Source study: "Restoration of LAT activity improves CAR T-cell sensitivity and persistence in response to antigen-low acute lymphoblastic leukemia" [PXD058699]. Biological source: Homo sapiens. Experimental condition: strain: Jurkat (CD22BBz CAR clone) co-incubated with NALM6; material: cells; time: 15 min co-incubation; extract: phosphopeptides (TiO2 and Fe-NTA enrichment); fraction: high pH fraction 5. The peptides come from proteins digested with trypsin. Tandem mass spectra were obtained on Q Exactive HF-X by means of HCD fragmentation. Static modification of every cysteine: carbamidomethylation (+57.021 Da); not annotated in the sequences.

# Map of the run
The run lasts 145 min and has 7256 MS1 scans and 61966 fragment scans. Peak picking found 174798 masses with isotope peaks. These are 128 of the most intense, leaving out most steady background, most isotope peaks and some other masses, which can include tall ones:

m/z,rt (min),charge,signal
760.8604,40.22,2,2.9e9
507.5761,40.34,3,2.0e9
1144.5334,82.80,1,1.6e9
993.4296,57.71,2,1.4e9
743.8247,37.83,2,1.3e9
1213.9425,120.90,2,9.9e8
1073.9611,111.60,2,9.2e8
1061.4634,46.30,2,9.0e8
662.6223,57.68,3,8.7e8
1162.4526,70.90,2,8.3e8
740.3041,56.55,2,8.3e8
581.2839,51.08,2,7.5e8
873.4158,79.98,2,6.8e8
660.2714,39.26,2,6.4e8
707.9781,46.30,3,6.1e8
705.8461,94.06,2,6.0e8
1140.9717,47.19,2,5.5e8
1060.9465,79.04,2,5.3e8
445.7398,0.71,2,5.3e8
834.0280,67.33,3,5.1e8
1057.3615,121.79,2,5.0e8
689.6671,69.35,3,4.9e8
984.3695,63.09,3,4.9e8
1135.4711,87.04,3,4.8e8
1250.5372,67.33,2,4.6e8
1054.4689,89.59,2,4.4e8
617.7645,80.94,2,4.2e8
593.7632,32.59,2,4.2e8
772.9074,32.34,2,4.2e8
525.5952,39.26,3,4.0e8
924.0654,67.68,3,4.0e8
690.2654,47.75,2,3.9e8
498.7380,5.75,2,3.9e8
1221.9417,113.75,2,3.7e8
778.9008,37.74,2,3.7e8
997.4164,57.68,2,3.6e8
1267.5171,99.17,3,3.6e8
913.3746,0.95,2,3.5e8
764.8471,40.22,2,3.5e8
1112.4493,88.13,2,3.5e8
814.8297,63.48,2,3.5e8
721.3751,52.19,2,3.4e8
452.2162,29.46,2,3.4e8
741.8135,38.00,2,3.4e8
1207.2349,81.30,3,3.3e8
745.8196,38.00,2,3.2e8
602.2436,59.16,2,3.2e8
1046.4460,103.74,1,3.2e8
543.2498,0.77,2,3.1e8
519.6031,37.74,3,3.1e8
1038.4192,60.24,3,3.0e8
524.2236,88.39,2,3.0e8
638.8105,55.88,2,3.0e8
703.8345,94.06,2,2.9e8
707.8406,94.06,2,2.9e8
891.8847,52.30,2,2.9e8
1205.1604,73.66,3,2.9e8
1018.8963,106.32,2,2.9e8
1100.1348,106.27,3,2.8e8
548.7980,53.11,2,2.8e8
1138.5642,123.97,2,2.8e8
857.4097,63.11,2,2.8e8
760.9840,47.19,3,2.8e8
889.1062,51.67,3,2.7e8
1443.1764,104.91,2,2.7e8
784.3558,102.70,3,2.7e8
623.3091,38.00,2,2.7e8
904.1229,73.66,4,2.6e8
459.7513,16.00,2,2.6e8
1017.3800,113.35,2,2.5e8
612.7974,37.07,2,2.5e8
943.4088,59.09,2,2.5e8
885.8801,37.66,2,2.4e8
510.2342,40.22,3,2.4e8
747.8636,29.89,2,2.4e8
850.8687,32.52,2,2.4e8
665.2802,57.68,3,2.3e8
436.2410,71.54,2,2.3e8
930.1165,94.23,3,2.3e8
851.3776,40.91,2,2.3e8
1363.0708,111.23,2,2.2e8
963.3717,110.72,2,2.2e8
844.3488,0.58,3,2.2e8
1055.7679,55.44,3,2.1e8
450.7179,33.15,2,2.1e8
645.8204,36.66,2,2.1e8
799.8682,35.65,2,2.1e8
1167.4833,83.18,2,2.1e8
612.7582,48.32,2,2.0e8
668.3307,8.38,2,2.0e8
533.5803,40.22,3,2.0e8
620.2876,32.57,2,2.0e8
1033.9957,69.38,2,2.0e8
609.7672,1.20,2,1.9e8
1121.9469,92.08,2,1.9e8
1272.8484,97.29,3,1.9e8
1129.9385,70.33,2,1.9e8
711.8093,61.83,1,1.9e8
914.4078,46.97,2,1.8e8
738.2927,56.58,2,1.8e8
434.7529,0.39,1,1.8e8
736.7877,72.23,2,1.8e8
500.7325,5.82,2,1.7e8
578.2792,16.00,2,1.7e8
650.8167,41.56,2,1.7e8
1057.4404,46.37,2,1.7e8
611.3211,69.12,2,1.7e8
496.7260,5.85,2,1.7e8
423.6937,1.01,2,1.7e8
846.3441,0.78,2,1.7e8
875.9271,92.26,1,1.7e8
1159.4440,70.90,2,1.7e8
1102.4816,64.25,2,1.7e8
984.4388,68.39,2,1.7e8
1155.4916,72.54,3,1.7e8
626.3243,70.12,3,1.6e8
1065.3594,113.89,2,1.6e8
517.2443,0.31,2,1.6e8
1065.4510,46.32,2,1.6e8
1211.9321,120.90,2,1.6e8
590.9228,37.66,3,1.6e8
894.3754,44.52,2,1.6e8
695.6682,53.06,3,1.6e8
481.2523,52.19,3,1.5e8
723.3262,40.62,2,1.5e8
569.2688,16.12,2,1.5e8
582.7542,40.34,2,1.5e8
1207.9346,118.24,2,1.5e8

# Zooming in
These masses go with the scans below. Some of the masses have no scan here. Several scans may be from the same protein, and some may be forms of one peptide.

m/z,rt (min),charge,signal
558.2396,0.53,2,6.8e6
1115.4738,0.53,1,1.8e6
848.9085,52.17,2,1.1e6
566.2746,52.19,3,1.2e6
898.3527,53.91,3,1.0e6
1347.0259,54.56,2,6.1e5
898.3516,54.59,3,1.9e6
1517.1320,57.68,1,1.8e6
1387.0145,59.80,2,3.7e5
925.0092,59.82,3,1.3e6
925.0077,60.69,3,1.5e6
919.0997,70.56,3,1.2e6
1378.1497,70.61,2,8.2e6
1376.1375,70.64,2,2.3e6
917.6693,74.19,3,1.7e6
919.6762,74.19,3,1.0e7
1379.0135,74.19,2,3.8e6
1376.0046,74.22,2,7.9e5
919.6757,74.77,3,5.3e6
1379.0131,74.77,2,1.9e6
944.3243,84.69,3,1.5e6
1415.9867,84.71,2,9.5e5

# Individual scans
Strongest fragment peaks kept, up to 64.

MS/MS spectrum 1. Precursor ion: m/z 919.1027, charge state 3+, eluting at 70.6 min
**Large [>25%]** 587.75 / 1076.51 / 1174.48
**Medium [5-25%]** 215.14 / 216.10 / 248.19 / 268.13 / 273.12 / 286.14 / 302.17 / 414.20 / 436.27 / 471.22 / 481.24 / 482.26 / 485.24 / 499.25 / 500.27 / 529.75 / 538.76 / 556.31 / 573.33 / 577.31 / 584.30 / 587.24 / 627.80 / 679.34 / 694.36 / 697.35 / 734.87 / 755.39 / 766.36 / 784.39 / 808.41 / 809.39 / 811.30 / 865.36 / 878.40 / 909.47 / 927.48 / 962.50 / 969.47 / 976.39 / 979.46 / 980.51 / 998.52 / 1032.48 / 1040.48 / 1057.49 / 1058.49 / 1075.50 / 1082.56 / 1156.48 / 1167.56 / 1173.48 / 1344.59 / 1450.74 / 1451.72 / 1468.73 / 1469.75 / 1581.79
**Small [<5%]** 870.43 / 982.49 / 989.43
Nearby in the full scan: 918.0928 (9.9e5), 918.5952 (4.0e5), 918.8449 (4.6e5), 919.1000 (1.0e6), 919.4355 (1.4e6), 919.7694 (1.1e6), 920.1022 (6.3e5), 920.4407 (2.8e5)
Proposed peptide: TLSPTPASATAPTSQGIPTS[Phospho]DEESTPK[Label:2H(4)]
Confidence in the match: 98%
Could also be: n/a
From: Inner centromere protein (INCENP, Q9NQS7)
Fragment assignments:
215.14 b2
216.10 internal SQ
248.19 y2
268.13 internal SPT-H2O
273.12 internal SQG
286.14 internal SPT
302.17 b3
414.20 internal PTSQ
436.27 y4
471.22 internal PTSQG
482.26 b5-H2O
499.25 internal PASATA
500.27 b5
538.76 y10-H3PO4(2+)
587.75 y10(2+)
694.36 y6
755.39 b8
809.39 y7
878.40 y8-H3PO4
909.47 b10-H2O
927.48 b10
976.39 y8
979.46 y9-H3PO4
980.51 b11-H2O
998.52 b11
1076.51 y10-H3PO4
1156.48 y10-H2O
1174.48 y10
1344.59 y12
1468.73 b16

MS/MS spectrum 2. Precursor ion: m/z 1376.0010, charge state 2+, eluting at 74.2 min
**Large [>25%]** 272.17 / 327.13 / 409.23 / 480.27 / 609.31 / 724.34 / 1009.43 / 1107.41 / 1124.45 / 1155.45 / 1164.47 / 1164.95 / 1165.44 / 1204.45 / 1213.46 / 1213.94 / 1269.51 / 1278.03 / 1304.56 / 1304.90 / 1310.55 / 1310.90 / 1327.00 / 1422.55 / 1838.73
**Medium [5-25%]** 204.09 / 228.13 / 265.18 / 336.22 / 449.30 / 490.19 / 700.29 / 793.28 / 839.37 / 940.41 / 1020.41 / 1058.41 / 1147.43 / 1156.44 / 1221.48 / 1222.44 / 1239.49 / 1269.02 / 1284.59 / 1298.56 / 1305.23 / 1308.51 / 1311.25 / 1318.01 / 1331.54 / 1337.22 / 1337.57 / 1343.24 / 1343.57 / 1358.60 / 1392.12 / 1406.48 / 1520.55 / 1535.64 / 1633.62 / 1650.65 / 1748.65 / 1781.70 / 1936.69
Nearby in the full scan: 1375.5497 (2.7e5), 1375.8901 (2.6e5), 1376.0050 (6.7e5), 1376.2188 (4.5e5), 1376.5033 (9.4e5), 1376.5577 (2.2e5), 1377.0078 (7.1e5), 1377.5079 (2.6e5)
Proposed peptide: INPDNYGMDLNS[Phospho]DDS[Phospho]TDDEAHPR
Confidence in the match: 90%
Could also be: INPDNYGMDLNS[Phospho]DDST[Phospho]DDEAHPR [10%]
The site of the modification is ambiguous.
From: Inner centromere protein (INCENP, Q9NQS7)
Fragment assignments under the best match:
228.13 b2
272.17 y2
327.13 internal NPD
409.23 y3
480.27 y4
490.19 internal PDNY
609.31 y5
700.29 b6-NH3
724.34 y6
839.37 y7
940.41 y8
1009.43 y9-H3PO4
1020.41 b9
1107.41 y9
1124.45 y10-H3PO4
1213.46 y21-H3PO4(2+)
1222.44 y10
1239.49 y11-H3PO4
1327.00 prec-H3PO4(2+)
1406.48 y12-H3PO4
1633.62 y14-H3PO4
1748.65 y15-H3PO4
1936.69 y17-H3PO4

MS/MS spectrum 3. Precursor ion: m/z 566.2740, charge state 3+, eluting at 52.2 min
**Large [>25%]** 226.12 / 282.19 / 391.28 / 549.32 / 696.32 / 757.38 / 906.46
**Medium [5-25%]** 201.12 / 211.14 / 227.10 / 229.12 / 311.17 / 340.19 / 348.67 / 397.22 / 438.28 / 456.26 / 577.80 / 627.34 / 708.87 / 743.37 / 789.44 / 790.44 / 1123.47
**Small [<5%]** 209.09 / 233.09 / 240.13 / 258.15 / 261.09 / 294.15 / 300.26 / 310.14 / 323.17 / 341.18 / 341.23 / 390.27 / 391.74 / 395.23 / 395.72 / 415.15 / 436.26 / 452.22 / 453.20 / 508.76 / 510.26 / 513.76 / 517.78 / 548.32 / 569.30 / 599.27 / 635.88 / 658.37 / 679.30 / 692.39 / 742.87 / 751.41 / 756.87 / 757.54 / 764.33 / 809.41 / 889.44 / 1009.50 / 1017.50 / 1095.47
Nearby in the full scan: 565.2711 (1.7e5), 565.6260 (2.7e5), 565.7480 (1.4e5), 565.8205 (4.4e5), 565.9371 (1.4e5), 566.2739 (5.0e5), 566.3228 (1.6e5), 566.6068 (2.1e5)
Proposed peptide: IS[Phospho]YVQDENR[Label:13C(6)]DPIR[Label:13C(6)]
Confidence in the match: 90%
Could also be: n/a
From: Inner centromere protein (INCENP, Q9NQS7)
Fragment assignments:
391.28 y3
391.74 y6(2+)
456.26 y7(2+)
577.80 y9(2+)
627.34 y10(2+)
708.87 y11(2+)
743.37 y12-H3PO4(2+)
1009.50 y8-NH3

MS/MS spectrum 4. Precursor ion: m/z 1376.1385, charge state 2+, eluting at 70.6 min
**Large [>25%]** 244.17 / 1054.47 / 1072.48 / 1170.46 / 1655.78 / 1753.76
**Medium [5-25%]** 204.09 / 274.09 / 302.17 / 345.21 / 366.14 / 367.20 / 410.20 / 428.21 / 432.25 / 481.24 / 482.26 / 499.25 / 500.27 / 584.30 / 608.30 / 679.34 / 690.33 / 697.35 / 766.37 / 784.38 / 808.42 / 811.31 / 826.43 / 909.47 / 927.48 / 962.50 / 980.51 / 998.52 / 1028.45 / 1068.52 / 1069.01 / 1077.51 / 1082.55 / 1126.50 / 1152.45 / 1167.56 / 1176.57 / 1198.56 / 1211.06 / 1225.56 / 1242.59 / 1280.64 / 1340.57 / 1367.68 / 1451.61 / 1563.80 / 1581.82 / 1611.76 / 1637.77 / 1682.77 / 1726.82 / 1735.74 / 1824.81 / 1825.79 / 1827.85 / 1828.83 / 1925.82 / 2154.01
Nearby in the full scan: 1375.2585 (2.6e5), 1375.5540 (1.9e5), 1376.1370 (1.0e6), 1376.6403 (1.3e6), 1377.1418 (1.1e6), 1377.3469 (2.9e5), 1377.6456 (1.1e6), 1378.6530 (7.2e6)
Against scan 1, the neutral mass is about 4.02 Da lighter. The peaks in common include that scan's b3, b5, b10 and b11. Shifted by that mass: scan 1's y2 to 244.17, y4 to 432.25, y6 to 690.33, y10 to 1170.46, y12 to 1340.57.
Proposed peptide: TLSPTPASATAPTSQGIPTS[Phospho]DEESTPK
Confidence in the match: 75%
Could also be: TLSPTPASATAPTSQGIPT[Phospho]SDEESTPK [10%]
The site of the modification is ambiguous.
From: Inner centromere protein (INCENP, Q9NQS7)
Fragment assignments under the best match:
244.17 y2
302.17 b3
345.21 y3
367.20 internal PTPA
428.21 internal PASAT
432.25 y4
482.26 b5-H2O
499.25 internal PASATA
500.27 b5
584.30 internal PTSQGI
690.33 y6
808.42 b9-H2O
826.43 b9
909.47 b10-H2O
927.48 b10
980.51 b11-H2O
998.52 b11
1072.48 y10-H3PO4
1077.51 y22-H3PO4(2+)
1126.50 y22(2+)
1152.45 y10-H2O
1170.46 y10
1176.57 y24-H3PO4(2+)
1225.56 y24(2+)
1242.59 y12-H3PO4
1340.57 y12
1451.61 y13-NH3
1563.80 b17-H2O
1581.82 b17
1655.78 y16-H3PO4
1726.82 y17-H3PO4
1735.74 y16-H2O
1753.76 y16
1824.81 y17
1827.85 y18-H3PO4
1925.82 y18
2154.01 y22-H3PO4

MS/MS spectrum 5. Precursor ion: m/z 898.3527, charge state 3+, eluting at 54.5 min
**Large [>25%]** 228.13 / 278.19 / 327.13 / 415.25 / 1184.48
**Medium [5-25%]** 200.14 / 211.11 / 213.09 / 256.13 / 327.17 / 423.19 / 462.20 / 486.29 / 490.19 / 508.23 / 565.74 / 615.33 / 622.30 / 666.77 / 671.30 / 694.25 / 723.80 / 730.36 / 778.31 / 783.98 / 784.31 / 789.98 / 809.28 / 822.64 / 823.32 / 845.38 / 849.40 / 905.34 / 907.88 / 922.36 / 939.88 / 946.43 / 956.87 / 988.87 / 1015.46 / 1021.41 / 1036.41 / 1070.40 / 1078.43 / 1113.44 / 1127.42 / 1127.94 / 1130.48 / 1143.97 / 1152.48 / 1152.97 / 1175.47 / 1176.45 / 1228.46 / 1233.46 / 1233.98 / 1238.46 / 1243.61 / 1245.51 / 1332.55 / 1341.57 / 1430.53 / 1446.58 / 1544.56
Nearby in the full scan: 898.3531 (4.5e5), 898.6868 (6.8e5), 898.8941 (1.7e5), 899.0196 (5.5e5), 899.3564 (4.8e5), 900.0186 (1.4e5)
Proposed peptide: INPDNYGM[Oxidation]DLNSDDS[Phospho]TDDEAHPR[Label:13C(6)]
Confidence in the match: 95%
Could also be: INPDNYGM[Oxidation]DLNSDDST[Phospho]DDEAHPR[Label:13C(6)] [5%]
The site of the modification is ambiguous.
From: Inner centromere protein (INCENP, Q9NQS7)
Fragment assignments under the best match:
200.14 a2
211.11 b2-NH3
213.09 internal PD
228.13 b2
278.19 y2
327.13 internal NPD
415.25 y3
423.19 y7(2+)
486.29 y4
490.19 internal PDNY
508.23 y9-H3PO4(2+)
565.74 y10-H3PO4(2+)
615.33 y5
666.77 y12-H3PO4(2+)
694.25 internal PDNYGM[Oxidation]
723.80 y13-H3PO4(2+)
730.36 y6
822.64 y21(3+)
845.38 y7
939.88 y17-H3PO4(2+)
946.43 y8
956.87 y17-CH4SO(2+)
988.87 y17(2+)
1015.46 y9-H3PO4
1021.41 y18-H3PO4(2+)
1036.41 b9
1070.40 y18(2+)
1078.43 y19-H3PO4(2+)
1113.44 y9
1127.42 y19(2+)
1130.48 y10-H3PO4
1184.48 y21-H3PO4(2+)
1228.46 y10
1233.46 y21(2+)
1245.51 b11-H2O
1332.55 b12-H2O
1430.53 y12
1446.58 y13-H3PO4
1544.56 y13

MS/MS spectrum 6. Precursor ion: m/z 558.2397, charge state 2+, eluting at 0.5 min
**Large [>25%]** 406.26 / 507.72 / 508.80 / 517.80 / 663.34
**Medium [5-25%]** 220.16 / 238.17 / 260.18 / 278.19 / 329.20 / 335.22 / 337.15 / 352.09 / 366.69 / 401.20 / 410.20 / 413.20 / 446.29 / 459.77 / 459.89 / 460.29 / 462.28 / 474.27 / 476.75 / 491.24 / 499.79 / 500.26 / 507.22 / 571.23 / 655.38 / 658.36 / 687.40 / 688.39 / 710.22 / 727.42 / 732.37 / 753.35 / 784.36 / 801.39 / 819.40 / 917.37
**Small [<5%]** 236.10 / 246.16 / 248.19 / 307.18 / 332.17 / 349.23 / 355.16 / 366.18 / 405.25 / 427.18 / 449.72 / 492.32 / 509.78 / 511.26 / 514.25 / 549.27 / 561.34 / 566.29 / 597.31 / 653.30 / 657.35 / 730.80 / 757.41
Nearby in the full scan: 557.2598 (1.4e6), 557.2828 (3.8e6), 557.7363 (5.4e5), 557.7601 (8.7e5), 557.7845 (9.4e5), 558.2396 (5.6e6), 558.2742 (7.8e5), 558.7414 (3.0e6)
Proposed peptide: TPSS[Phospho]PCPASK[Label:2H(4)]
Confidence in the match: 98%
Could also be: n/a
From: Inner centromere protein (INCENP, Q9NQS7)
Fragment assignments:
220.16 y2-H2O
238.17 y2
332.17 y6(2+)
352.09 internal PSS[Phospho]
355.16 b4-H3PO4
366.69 y7-H3PO4(2+)
406.26 y4
410.20 y8-H3PO4(2+)
507.72 y9(2+)
566.29 y5
663.34 y6
710.22 b6
732.37 y7-H3PO4
819.40 y8-H3PO4
917.37 y8

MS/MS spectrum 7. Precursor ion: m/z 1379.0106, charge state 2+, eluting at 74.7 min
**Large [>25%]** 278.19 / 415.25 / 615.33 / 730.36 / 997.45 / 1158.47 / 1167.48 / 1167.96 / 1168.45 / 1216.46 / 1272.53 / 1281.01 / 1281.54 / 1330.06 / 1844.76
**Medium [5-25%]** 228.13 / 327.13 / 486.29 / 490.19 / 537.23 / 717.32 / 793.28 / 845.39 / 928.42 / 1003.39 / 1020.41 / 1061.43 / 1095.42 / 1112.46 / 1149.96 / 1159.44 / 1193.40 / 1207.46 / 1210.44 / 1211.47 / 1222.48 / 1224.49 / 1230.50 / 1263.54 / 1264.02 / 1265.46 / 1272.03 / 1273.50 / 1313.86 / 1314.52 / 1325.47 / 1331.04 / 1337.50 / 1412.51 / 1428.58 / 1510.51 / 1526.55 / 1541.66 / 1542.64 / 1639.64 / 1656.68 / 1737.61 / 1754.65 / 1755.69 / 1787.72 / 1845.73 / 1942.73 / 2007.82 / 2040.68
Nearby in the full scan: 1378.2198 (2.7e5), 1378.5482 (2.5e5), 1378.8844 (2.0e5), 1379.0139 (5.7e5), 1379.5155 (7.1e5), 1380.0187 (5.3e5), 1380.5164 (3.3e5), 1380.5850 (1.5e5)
Against scan 2, this peptide measures about 6.02 Da heavier. The peaks in common include that scan's b2 and b9. Moved by the same mass: scan 2's y2 to 278.19, y3 to 415.25, y4 to 486.29, y5 to 615.33, y6 to 730.36.
Proposed peptide: INPDNYGMDLNSDDS[Phospho]T[Phospho]DDEAHPR[Label:13C(6)]
Confidence in the match: 99%
Could also be: n/a
From: Inner centromere protein (INCENP, Q9NQS7)
Fragment assignments:
228.13 b2
278.19 y2
327.13 internal NPD
415.25 y3
486.29 y4
490.19 internal PDNY
537.23 b5-NH3
615.33 y5
717.32 b6
730.36 y6
845.39 y7
928.42 y8-H3PO4
1003.39 b9-NH3
1020.41 b9
1095.42 y9-H3PO4
1193.40 y9
1210.44 y10-H3PO4
1216.46 y21-H3PO4(2+)
1325.47 y11-H3PO4
1412.51 y12-H3PO4
1526.55 y13-H3PO4
1639.64 y14-H3PO4
1737.61 y14
1754.65 y15-H3PO4
1942.73 y17-H3PO4
2040.68 y17

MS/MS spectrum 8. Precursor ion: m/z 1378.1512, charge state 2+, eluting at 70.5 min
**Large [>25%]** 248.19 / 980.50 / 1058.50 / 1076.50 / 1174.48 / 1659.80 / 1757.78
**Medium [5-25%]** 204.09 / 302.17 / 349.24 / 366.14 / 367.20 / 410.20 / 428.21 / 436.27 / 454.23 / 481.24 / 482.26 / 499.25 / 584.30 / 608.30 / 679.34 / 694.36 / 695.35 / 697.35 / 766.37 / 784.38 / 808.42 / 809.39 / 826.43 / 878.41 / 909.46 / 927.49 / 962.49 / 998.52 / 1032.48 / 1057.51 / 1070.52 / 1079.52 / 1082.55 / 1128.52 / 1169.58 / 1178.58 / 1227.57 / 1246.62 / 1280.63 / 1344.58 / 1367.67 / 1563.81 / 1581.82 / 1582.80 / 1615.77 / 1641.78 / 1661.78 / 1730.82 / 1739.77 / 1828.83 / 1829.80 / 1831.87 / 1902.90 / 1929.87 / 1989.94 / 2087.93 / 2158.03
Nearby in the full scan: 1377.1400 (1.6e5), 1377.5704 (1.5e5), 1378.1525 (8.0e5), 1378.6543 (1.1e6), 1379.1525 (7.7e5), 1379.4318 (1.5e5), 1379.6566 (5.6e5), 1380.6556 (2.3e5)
The same neutral mass as scan 1, at another charge and at about the same time. The peaks in common include that scan's b3, b10, b11, y2, y4, y6, y10 and y12.
Proposed peptide: TLSPTPASATAPTSQGIPTS[Phospho]DEESTPK[Label:2H(4)]
Confidence in the match: 90%
Could also be: TLSPTPASATAPTSQGIPT[Phospho]SDEESTPK[Label:2H(4)] [5%]
The site of the modification is ambiguous.
From: Inner centromere protein (INCENP, Q9NQS7)
Fragment assignments under the best match:
248.19 y2
302.17 b3
349.24 y3
367.20 internal PTPA
428.21 internal PASAT
436.27 y4
454.23 internal PTPAS
499.25 internal PASATA
584.30 internal PTSQGI
694.36 y6
808.42 b9-H2O
826.43 b9
878.41 y8-H3PO4
909.46 b10-H2O
927.49 b10
980.50 b11-H2O
998.52 b11
1076.50 y10-H3PO4
1079.52 y22-H3PO4(2+)
1128.52 y22(2+)
1174.48 y10
1178.58 y24-H3PO4(2+)
1227.57 y24(2+)
1246.62 y12-H3PO4
1344.58 y12
1563.81 b17-H2O
1581.82 b17
1659.80 y16-H3PO4
1739.77 y16-H2O
1757.78 y16
1828.83 y17
1831.87 y18-H3PO4
1929.87 y18
1989.94 y20-H3PO4
2087.93 y20
2158.03 y22-H3PO4

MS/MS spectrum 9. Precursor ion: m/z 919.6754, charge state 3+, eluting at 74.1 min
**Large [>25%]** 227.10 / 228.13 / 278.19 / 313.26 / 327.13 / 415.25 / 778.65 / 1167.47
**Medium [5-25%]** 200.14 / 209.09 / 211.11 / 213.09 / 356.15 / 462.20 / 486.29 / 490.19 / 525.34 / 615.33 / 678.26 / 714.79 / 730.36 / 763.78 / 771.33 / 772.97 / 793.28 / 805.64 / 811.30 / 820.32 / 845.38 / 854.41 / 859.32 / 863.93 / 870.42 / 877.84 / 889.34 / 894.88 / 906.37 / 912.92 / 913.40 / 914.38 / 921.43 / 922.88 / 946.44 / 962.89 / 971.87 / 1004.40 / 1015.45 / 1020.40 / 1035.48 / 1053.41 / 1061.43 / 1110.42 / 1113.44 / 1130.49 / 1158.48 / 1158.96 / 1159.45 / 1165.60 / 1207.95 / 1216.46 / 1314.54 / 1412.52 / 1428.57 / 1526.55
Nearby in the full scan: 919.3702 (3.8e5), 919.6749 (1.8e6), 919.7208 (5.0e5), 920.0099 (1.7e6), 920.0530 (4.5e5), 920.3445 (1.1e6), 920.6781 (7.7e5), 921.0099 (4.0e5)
Same neutral mass as scan 7, in a different charge state. A modification may sit on another residue here, which would move the fragments between the two sites. Shared peaks include that scan's b2, b9, y2, y3, y4, y5, y6 and y7.
Proposed peptide: INPDNYGMDLNS[Phospho]DDS[Phospho]TDDEAHPR[Label:13C(6)]
Confidence in the match: 95%
Could also be: n/a
From: Inner centromere protein (INCENP, Q9NQS7)
Fragment assignments:
200.14 a2
211.11 b2-NH3
213.09 internal PD
228.13 b2
278.19 y2
327.13 internal NPD
415.25 y3
486.29 y4
490.19 internal PDNY
615.33 y5
678.26 internal PDNYGM
730.36 y6
763.78 y13-H3PO4(2+)
820.32 y14-H3PO4(2+)
845.38 y7
877.84 y15-H3PO4(2+)
946.44 y8
971.87 y17-H3PO4(2+)
1015.45 y9-H3PO4
1020.40 b9
1053.41 y18-H3PO4(2+)
1110.42 y19-H3PO4(2+)
1113.44 y9
1130.49 y10-H3PO4
1216.46 y21-H3PO4(2+)
1412.52 y12-H3PO4
1526.55 y13-H3PO4

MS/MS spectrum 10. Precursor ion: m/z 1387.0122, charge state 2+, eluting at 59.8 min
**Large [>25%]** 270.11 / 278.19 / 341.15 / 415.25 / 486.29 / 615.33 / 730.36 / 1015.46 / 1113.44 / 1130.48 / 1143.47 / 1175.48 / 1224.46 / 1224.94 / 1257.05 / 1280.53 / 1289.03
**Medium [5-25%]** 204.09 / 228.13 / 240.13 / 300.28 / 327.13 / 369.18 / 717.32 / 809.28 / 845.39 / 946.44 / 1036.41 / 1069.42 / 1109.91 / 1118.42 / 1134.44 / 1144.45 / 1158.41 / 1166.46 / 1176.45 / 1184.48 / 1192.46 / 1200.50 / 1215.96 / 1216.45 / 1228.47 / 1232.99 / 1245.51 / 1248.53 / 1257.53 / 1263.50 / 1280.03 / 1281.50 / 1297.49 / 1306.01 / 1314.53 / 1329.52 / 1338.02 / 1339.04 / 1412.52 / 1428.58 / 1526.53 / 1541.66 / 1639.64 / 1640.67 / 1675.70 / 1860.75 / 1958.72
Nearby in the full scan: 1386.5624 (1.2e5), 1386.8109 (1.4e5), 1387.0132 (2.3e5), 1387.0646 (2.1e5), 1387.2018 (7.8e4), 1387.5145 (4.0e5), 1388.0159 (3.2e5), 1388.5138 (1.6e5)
Against scan 5, the neutral mass is about 79.97 Da heavier. Recurring here: scan 5's y3, y4, y5, y6, y7, y8, y9 and y10.
Proposed peptide: INPDNYGM[Oxidation]DLNS[Phospho]DDS[Phospho]TDDEAHPR[Label:13C(6)]
Confidence in the match: 95%
Could also be: n/a
From: Inner centromere protein (INCENP, Q9NQS7)
Fragment assignments:
228.13 b2
278.19 y2
327.13 internal NPD
415.25 y3
486.29 y4
615.33 y5
717.32 b6
730.36 y6
845.39 y7
946.44 y8
1015.46 y9-H3PO4
1036.41 b9
1113.44 y9
1118.42 y19-H3PO4(2+)
1130.48 y10-H3PO4
1158.41 y19-H2O(2+)
1224.46 y21-H3PO4(2+)
1228.47 y10
1245.51 b11-H2O
1338.02 prec-H3PO4(2+)
1412.52 b12-H2O
1526.53 y13-H3PO4
1639.64 y14-H3PO4
1958.72 y17-H3PO4

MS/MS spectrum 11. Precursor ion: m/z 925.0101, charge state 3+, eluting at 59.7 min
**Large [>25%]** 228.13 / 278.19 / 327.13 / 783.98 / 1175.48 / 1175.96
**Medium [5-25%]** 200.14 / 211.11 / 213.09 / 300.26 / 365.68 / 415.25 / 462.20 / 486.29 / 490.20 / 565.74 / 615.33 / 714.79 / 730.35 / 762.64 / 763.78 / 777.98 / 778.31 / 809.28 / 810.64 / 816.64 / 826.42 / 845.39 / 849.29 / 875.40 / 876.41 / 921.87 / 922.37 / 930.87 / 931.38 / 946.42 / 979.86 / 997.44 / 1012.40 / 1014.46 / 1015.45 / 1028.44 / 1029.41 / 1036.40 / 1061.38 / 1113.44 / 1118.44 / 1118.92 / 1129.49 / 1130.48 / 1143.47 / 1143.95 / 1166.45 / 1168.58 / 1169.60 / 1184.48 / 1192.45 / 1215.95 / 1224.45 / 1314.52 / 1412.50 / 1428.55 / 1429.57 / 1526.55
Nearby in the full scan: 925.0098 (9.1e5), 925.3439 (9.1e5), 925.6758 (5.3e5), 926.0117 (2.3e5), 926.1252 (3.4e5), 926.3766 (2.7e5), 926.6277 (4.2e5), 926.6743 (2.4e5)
The same neutral mass as scan 10, in a different charge state and at about the same time. Recurring here: scan 10's y2, y3, y4, y5, y6, y7, y8 and y9.
Proposed peptide: INPDNYGM[Oxidation]DLNS[Phospho]DDS[Phospho]TDDEAHPR[Label:13C(6)]
Confidence in the match: 95%
Could also be: n/a
From: Inner centromere protein (INCENP, Q9NQS7)
Fragment assignments:
200.14 a2
211.11 b2-NH3
213.09 internal PD
228.13 b2
278.19 y2
327.13 internal NPD
365.68 y6(2+)
415.25 y3
486.29 y4
490.20 internal PDNY
565.74 y10-H3PO4(2+)
615.33 y5
730.35 y6
763.78 y13-H3PO4(2+)
845.39 y7
849.29 y21(3+)
946.42 y8
979.86 y17-H3PO4(2+)
1015.45 y9-H3PO4
1036.40 b9
1061.38 y18-H3PO4(2+)
1113.44 y9
1130.48 y10-H3PO4
1224.45 y21-H3PO4(2+)
1526.55 y13-H3PO4

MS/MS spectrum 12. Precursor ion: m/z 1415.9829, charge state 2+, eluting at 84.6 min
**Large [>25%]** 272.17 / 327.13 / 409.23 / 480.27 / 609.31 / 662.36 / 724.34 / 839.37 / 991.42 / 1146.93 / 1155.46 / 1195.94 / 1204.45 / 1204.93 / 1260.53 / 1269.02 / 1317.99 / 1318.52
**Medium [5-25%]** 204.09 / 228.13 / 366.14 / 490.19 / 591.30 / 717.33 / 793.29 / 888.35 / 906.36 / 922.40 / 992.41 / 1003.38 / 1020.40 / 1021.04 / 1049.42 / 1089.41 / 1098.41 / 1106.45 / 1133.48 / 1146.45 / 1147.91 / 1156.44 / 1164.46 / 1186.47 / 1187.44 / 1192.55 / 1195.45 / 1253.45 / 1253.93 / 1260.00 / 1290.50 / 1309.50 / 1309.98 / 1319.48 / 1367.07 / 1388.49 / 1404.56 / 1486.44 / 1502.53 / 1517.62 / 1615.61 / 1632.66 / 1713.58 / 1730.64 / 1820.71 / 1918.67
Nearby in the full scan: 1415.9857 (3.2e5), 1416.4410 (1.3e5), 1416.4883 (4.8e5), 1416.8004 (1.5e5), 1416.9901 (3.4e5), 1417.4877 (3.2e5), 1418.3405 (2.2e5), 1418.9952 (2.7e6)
Against scan 2, this peptide measures about 79.96 Da heavier. The peaks in common include that scan's b2, b9, y2, y3, y4, y5, y6 and y7.
Proposed peptide: INPDNYGMDLNS[Phospho]DDS[Phospho]T[Phospho]DDEAHPR
Confidence in the match: 98%
Could also be: n/a
From: Inner centromere protein (INCENP, Q9NQS7)
Fragment assignments:
228.13 b2
272.17 y2
327.13 internal NPD
409.23 y3
480.27 y4
490.19 internal PDNY
591.30 y5-H2O
609.31 y5
717.33 b6
724.34 y6
839.37 y7
888.35 b8-NH3
922.40 y8-H3PO4
992.41 a9
1003.38 b9-NH3
1020.40 b9
1089.41 y9-H3PO4
1133.48 b10
1204.45 y10-H3PO4
1204.93 y20-H3PO4(2+)
1253.45 y21-H3PO4(2+)
1319.48 y11-H3PO4
1486.44 y12-H3PO4
1713.58 b15-H3PO4

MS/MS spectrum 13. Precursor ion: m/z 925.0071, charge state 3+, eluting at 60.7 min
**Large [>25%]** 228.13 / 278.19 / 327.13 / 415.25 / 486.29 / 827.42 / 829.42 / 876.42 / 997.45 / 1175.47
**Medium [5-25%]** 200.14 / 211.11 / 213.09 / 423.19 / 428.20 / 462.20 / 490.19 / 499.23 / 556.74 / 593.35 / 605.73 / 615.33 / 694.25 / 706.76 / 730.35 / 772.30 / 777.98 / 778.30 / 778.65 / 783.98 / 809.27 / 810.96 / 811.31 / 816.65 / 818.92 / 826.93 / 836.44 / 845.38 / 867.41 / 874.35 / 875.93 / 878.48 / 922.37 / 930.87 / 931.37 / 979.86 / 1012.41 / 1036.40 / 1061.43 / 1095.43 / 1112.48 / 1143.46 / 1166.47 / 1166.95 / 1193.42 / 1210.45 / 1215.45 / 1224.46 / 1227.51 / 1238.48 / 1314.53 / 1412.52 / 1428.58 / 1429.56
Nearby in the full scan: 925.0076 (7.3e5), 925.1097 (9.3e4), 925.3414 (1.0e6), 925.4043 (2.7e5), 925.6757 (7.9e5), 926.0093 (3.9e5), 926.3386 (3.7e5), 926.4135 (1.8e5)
Same precursor as scan 11. A modification may sit on another residue here, which would move the fragments between the two sites. Shared peaks include that scan's b2, b9, y2, y3, y4, y5, y6 and y7.
Proposed peptide: INPDNYGM[Oxidation]DLNSDDS[Phospho]T[Phospho]DDEAHPR[Label:13C(6)]
Confidence in the match: 98%
Could also be: n/a
From: Inner centromere protein (INCENP, Q9NQS7)
Fragment assignments:
200.14 a2
211.11 b2-NH3
228.13 b2
278.19 y2
327.13 internal NPD
415.25 y3
423.19 y7(2+)
486.29 y4
490.19 internal PDNY
605.73 y10-H3PO4(2+)
615.33 y5
694.25 internal PDNYGM[Oxidation]
706.76 y12-H3PO4(2+)
730.35 y6
845.38 y7
979.86 y17-H3PO4(2+)
1036.40 b9
1095.43 y9-H3PO4
1210.45 y10-H3PO4
1224.46 y21-H3PO4(2+)
1412.52 y12-H3PO4

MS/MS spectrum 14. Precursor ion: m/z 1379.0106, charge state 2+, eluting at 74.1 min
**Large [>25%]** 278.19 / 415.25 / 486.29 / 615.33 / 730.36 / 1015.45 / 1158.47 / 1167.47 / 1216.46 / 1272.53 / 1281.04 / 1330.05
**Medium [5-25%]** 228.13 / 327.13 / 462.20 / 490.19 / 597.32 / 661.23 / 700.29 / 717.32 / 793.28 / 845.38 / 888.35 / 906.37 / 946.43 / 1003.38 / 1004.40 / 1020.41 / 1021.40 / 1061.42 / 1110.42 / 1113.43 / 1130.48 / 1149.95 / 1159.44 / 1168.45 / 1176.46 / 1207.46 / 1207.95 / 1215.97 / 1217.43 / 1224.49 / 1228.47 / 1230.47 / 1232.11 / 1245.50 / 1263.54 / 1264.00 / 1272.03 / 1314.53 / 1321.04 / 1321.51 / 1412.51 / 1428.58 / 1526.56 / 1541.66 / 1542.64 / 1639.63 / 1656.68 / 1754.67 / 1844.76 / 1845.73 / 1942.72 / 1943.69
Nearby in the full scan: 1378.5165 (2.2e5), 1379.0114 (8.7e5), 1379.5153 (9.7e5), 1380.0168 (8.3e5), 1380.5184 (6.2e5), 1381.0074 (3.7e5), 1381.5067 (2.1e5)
Same precursor as scan 7. A modification may sit on another residue here, which would move the fragments between the two sites. Shared peaks include that scan's b6, b9, y2, y3, y4, y5, y6 and y7.
Proposed peptide: INPDNYGMDLNS[Phospho]DDS[Phospho]TDDEAHPR[Label:13C(6)]
Confidence in the match: 98%
Could also be: n/a
From: Inner centromere protein (INCENP, Q9NQS7)
Fragment assignments:
228.13 b2
278.19 y2
327.13 internal NPD
415.25 y3
486.29 y4
490.19 internal PDNY
597.32 y5-H2O
615.33 y5
700.29 b6-NH3
717.32 b6
730.36 y6
845.38 y7
888.35 b8-NH3
946.43 y8
1003.38 b9-NH3
1015.45 y9-H3PO4
1020.41 b9
1110.42 y19-H3PO4(2+)
1113.43 y9
1130.48 y10-H3PO4
1216.46 y21-H3PO4(2+)
1228.47 y10
1245.50 y11-H3PO4
1412.51 y12-H3PO4
1526.56 y13-H3PO4
1639.63 y14-H3PO4
1754.67 y15-H3PO4
1942.72 y17-H3PO4

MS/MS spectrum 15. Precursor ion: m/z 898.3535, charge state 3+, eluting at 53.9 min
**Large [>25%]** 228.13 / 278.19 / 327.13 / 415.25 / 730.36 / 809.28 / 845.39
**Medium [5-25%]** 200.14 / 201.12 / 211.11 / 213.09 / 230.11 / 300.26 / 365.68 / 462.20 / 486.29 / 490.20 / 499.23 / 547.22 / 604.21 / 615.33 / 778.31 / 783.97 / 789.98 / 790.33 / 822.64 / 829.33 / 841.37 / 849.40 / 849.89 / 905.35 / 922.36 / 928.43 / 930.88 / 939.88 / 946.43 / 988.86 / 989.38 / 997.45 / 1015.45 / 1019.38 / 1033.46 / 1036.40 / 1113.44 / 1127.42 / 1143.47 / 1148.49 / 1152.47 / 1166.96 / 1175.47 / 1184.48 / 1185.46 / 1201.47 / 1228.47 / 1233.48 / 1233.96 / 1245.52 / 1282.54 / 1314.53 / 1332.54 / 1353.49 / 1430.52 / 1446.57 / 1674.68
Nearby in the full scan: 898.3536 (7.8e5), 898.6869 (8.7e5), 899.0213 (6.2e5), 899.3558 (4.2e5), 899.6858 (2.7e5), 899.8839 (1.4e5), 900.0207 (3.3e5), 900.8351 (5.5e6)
The same precursor as scan 5. Shared peaks include scan 5's y6, y7, y8, y9, y12, y17(2+), y19(2+) and y21(3+).
Proposed peptide: INPDNYGM[Oxidation]DLNSDDS[Phospho]TDDEAHPR[Label:13C(6)]
Confidence in the match: 65%
Could also be: INPDNYGM[Oxidation]DLNS[Phospho]DDSTDDEAHPR[Label:13C(6)] [20%]; INPDNYGM[Oxidation]DLNSDDST[Phospho]DDEAHPR[Label:13C(6)] [15%]
The site of the modification is ambiguous.
From: Inner centromere protein (INCENP, Q9NQS7)
Fragment assignments under the best match:
200.14 a2
211.11 b2-NH3
213.09 internal PD
228.13 b2
278.19 y2
327.13 internal NPD
365.68 y6(2+)
415.25 y3
486.29 y4
490.20 internal PDNY
547.22 internal PDNYG
615.33 y5
730.36 y6
822.64 y21(3+)
829.33 y14(2+)
845.39 y7
928.43 y8-H2O
939.88 y17-H3PO4(2+)
946.43 y8
988.86 y17(2+)
1015.45 y9-H3PO4
1019.38 b9-NH3
1036.40 b9
1113.44 y9
1127.42 y19(2+)
1184.48 y21-H3PO4(2+)
1245.52 b11-H2O
1430.52 y12

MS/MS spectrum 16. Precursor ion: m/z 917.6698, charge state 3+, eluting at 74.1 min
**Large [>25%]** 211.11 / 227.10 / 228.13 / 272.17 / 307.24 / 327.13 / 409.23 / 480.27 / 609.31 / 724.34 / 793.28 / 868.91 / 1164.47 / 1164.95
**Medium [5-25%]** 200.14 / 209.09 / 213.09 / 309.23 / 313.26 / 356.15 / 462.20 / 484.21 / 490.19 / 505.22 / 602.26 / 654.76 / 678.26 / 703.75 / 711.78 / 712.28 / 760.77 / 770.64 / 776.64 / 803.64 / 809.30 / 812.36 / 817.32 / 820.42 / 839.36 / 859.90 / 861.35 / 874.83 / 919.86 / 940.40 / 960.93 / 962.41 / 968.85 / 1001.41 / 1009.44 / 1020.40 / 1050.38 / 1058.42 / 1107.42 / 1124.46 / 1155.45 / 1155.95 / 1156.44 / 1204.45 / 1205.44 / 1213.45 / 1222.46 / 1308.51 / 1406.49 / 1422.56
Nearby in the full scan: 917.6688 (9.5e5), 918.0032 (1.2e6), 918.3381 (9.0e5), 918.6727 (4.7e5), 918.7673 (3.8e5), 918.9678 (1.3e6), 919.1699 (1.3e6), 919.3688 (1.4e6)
The same neutral mass as scan 2, in a different charge state and at about the same time. Shared peaks include that scan's y2, y3, y4, y5, y6, y7, y8 and y9.
Proposed peptide: INPDNYGMDLNS[Phospho]DDS[Phospho]TDDEAHPR
Confidence in the match: 90%
Could also be: INPDNYGMDLNS[Phospho]DDST[Phospho]DDEAHPR [5%]
The site of the modification is ambiguous.
From: Inner centromere protein (INCENP, Q9NQS7)
Fragment assignments under the best match:
200.14 a2
211.11 b2-NH3
213.09 internal PD
228.13 b2
272.17 y2
327.13 internal NPD
409.23 y3
462.20 y8-NH3(2+)
480.27 y4
490.19 internal PDNY
505.22 y9-H3PO4(2+)
609.31 y5
678.26 internal PDNYGM
703.75 y12-H3PO4(2+)
724.34 y6
760.77 y13-H3PO4(2+)
817.32 y14-H3PO4(2+)
839.36 y7
874.83 y15-H3PO4(2+)
940.40 y8
968.85 y17-H3PO4(2+)
1009.44 y9-H3PO4
1020.40 b9
1050.38 y18-H3PO4(2+)
1107.42 y9
1124.46 y10-H3PO4
1213.45 y21-H3PO4(2+)
1406.49 y12-H3PO4

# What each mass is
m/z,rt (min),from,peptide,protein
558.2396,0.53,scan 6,TPSS[Phospho]PCPASK[Label:2H(4)],INCENP
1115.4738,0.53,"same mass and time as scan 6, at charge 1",TPSS[Phospho]PCPASK[Label:2H(4)],INCENP
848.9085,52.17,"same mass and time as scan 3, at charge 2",IS[Phospho]YVQDENR[Label:13C(6)]DPIR[Label:13C(6)],INCENP
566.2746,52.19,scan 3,IS[Phospho]YVQDENR[Label:13C(6)]DPIR[Label:13C(6)],INCENP
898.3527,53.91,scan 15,INPDNYGM[Oxidation]DLNSDDS[Phospho]TDDEAHPR[Label:13C(6)] (site uncertain),INCENP
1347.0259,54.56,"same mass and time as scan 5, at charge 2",INPDNYGM[Oxidation]DLNSDDS[Phospho]TDDEAHPR[Label:13C(6)] (site uncertain),INCENP
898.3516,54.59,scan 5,INPDNYGM[Oxidation]DLNSDDS[Phospho]TDDEAHPR[Label:13C(6)] (site uncertain),INCENP
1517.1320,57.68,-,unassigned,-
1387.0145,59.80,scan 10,INPDNYGM[Oxidation]DLNS[Phospho]DDS[Phospho]TDDEAHPR[Label:13C(6)],INCENP
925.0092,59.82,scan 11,INPDNYGM[Oxidation]DLNS[Phospho]DDS[Phospho]TDDEAHPR[Label:13C(6)],INCENP
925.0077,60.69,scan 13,INPDNYGM[Oxidation]DLNSDDS[Phospho]T[Phospho]DDEAHPR[Label:13C(6)],INCENP
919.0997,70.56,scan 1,TLSPTPASATAPTSQGIPTS[Phospho]DEESTPK[Label:2H(4)],INCENP
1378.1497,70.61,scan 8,TLSPTPASATAPTSQGIPTS[Phospho]DEESTPK[Label:2H(4)] (site uncertain),INCENP
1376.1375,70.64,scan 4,TLSPTPASATAPTSQGIPTS[Phospho]DEESTPK (site uncertain),INCENP
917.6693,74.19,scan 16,INPDNYGMDLNS[Phospho]DDS[Phospho]TDDEAHPR (site uncertain),INCENP
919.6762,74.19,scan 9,INPDNYGMDLNS[Phospho]DDS[Phospho]TDDEAHPR[Label:13C(6)],INCENP
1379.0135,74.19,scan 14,INPDNYGMDLNS[Phospho]DDS[Phospho]TDDEAHPR[Label:13C(6)],INCENP
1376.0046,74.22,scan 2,INPDNYGMDLNS[Phospho]DDS[Phospho]TDDEAHPR (site uncertain),INCENP
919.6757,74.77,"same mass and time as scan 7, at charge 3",INPDNYGMDLNSDDS[Phospho]T[Phospho]DDEAHPR[Label:13C(6)],INCENP
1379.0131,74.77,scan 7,INPDNYGMDLNSDDS[Phospho]T[Phospho]DDEAHPR[Label:13C(6)],INCENP
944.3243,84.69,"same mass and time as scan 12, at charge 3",INPDNYGMDLNS[Phospho]DDS[Phospho]T[Phospho]DDEAHPR,INCENP
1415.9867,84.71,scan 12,INPDNYGMDLNS[Phospho]DDS[Phospho]T[Phospho]DDEAHPR,INCENP

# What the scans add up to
- Scans 1, 2, 3, 4, 5, 6, 7, 8, 9, 10, 11, 12, 13, 14, 15 and 16: 4 peptides of Inner centromere protein (INCENP, Q9NQS7). These scans cover residues 71-83, 195-221, 478-487 and 817-839 of its 918 residues.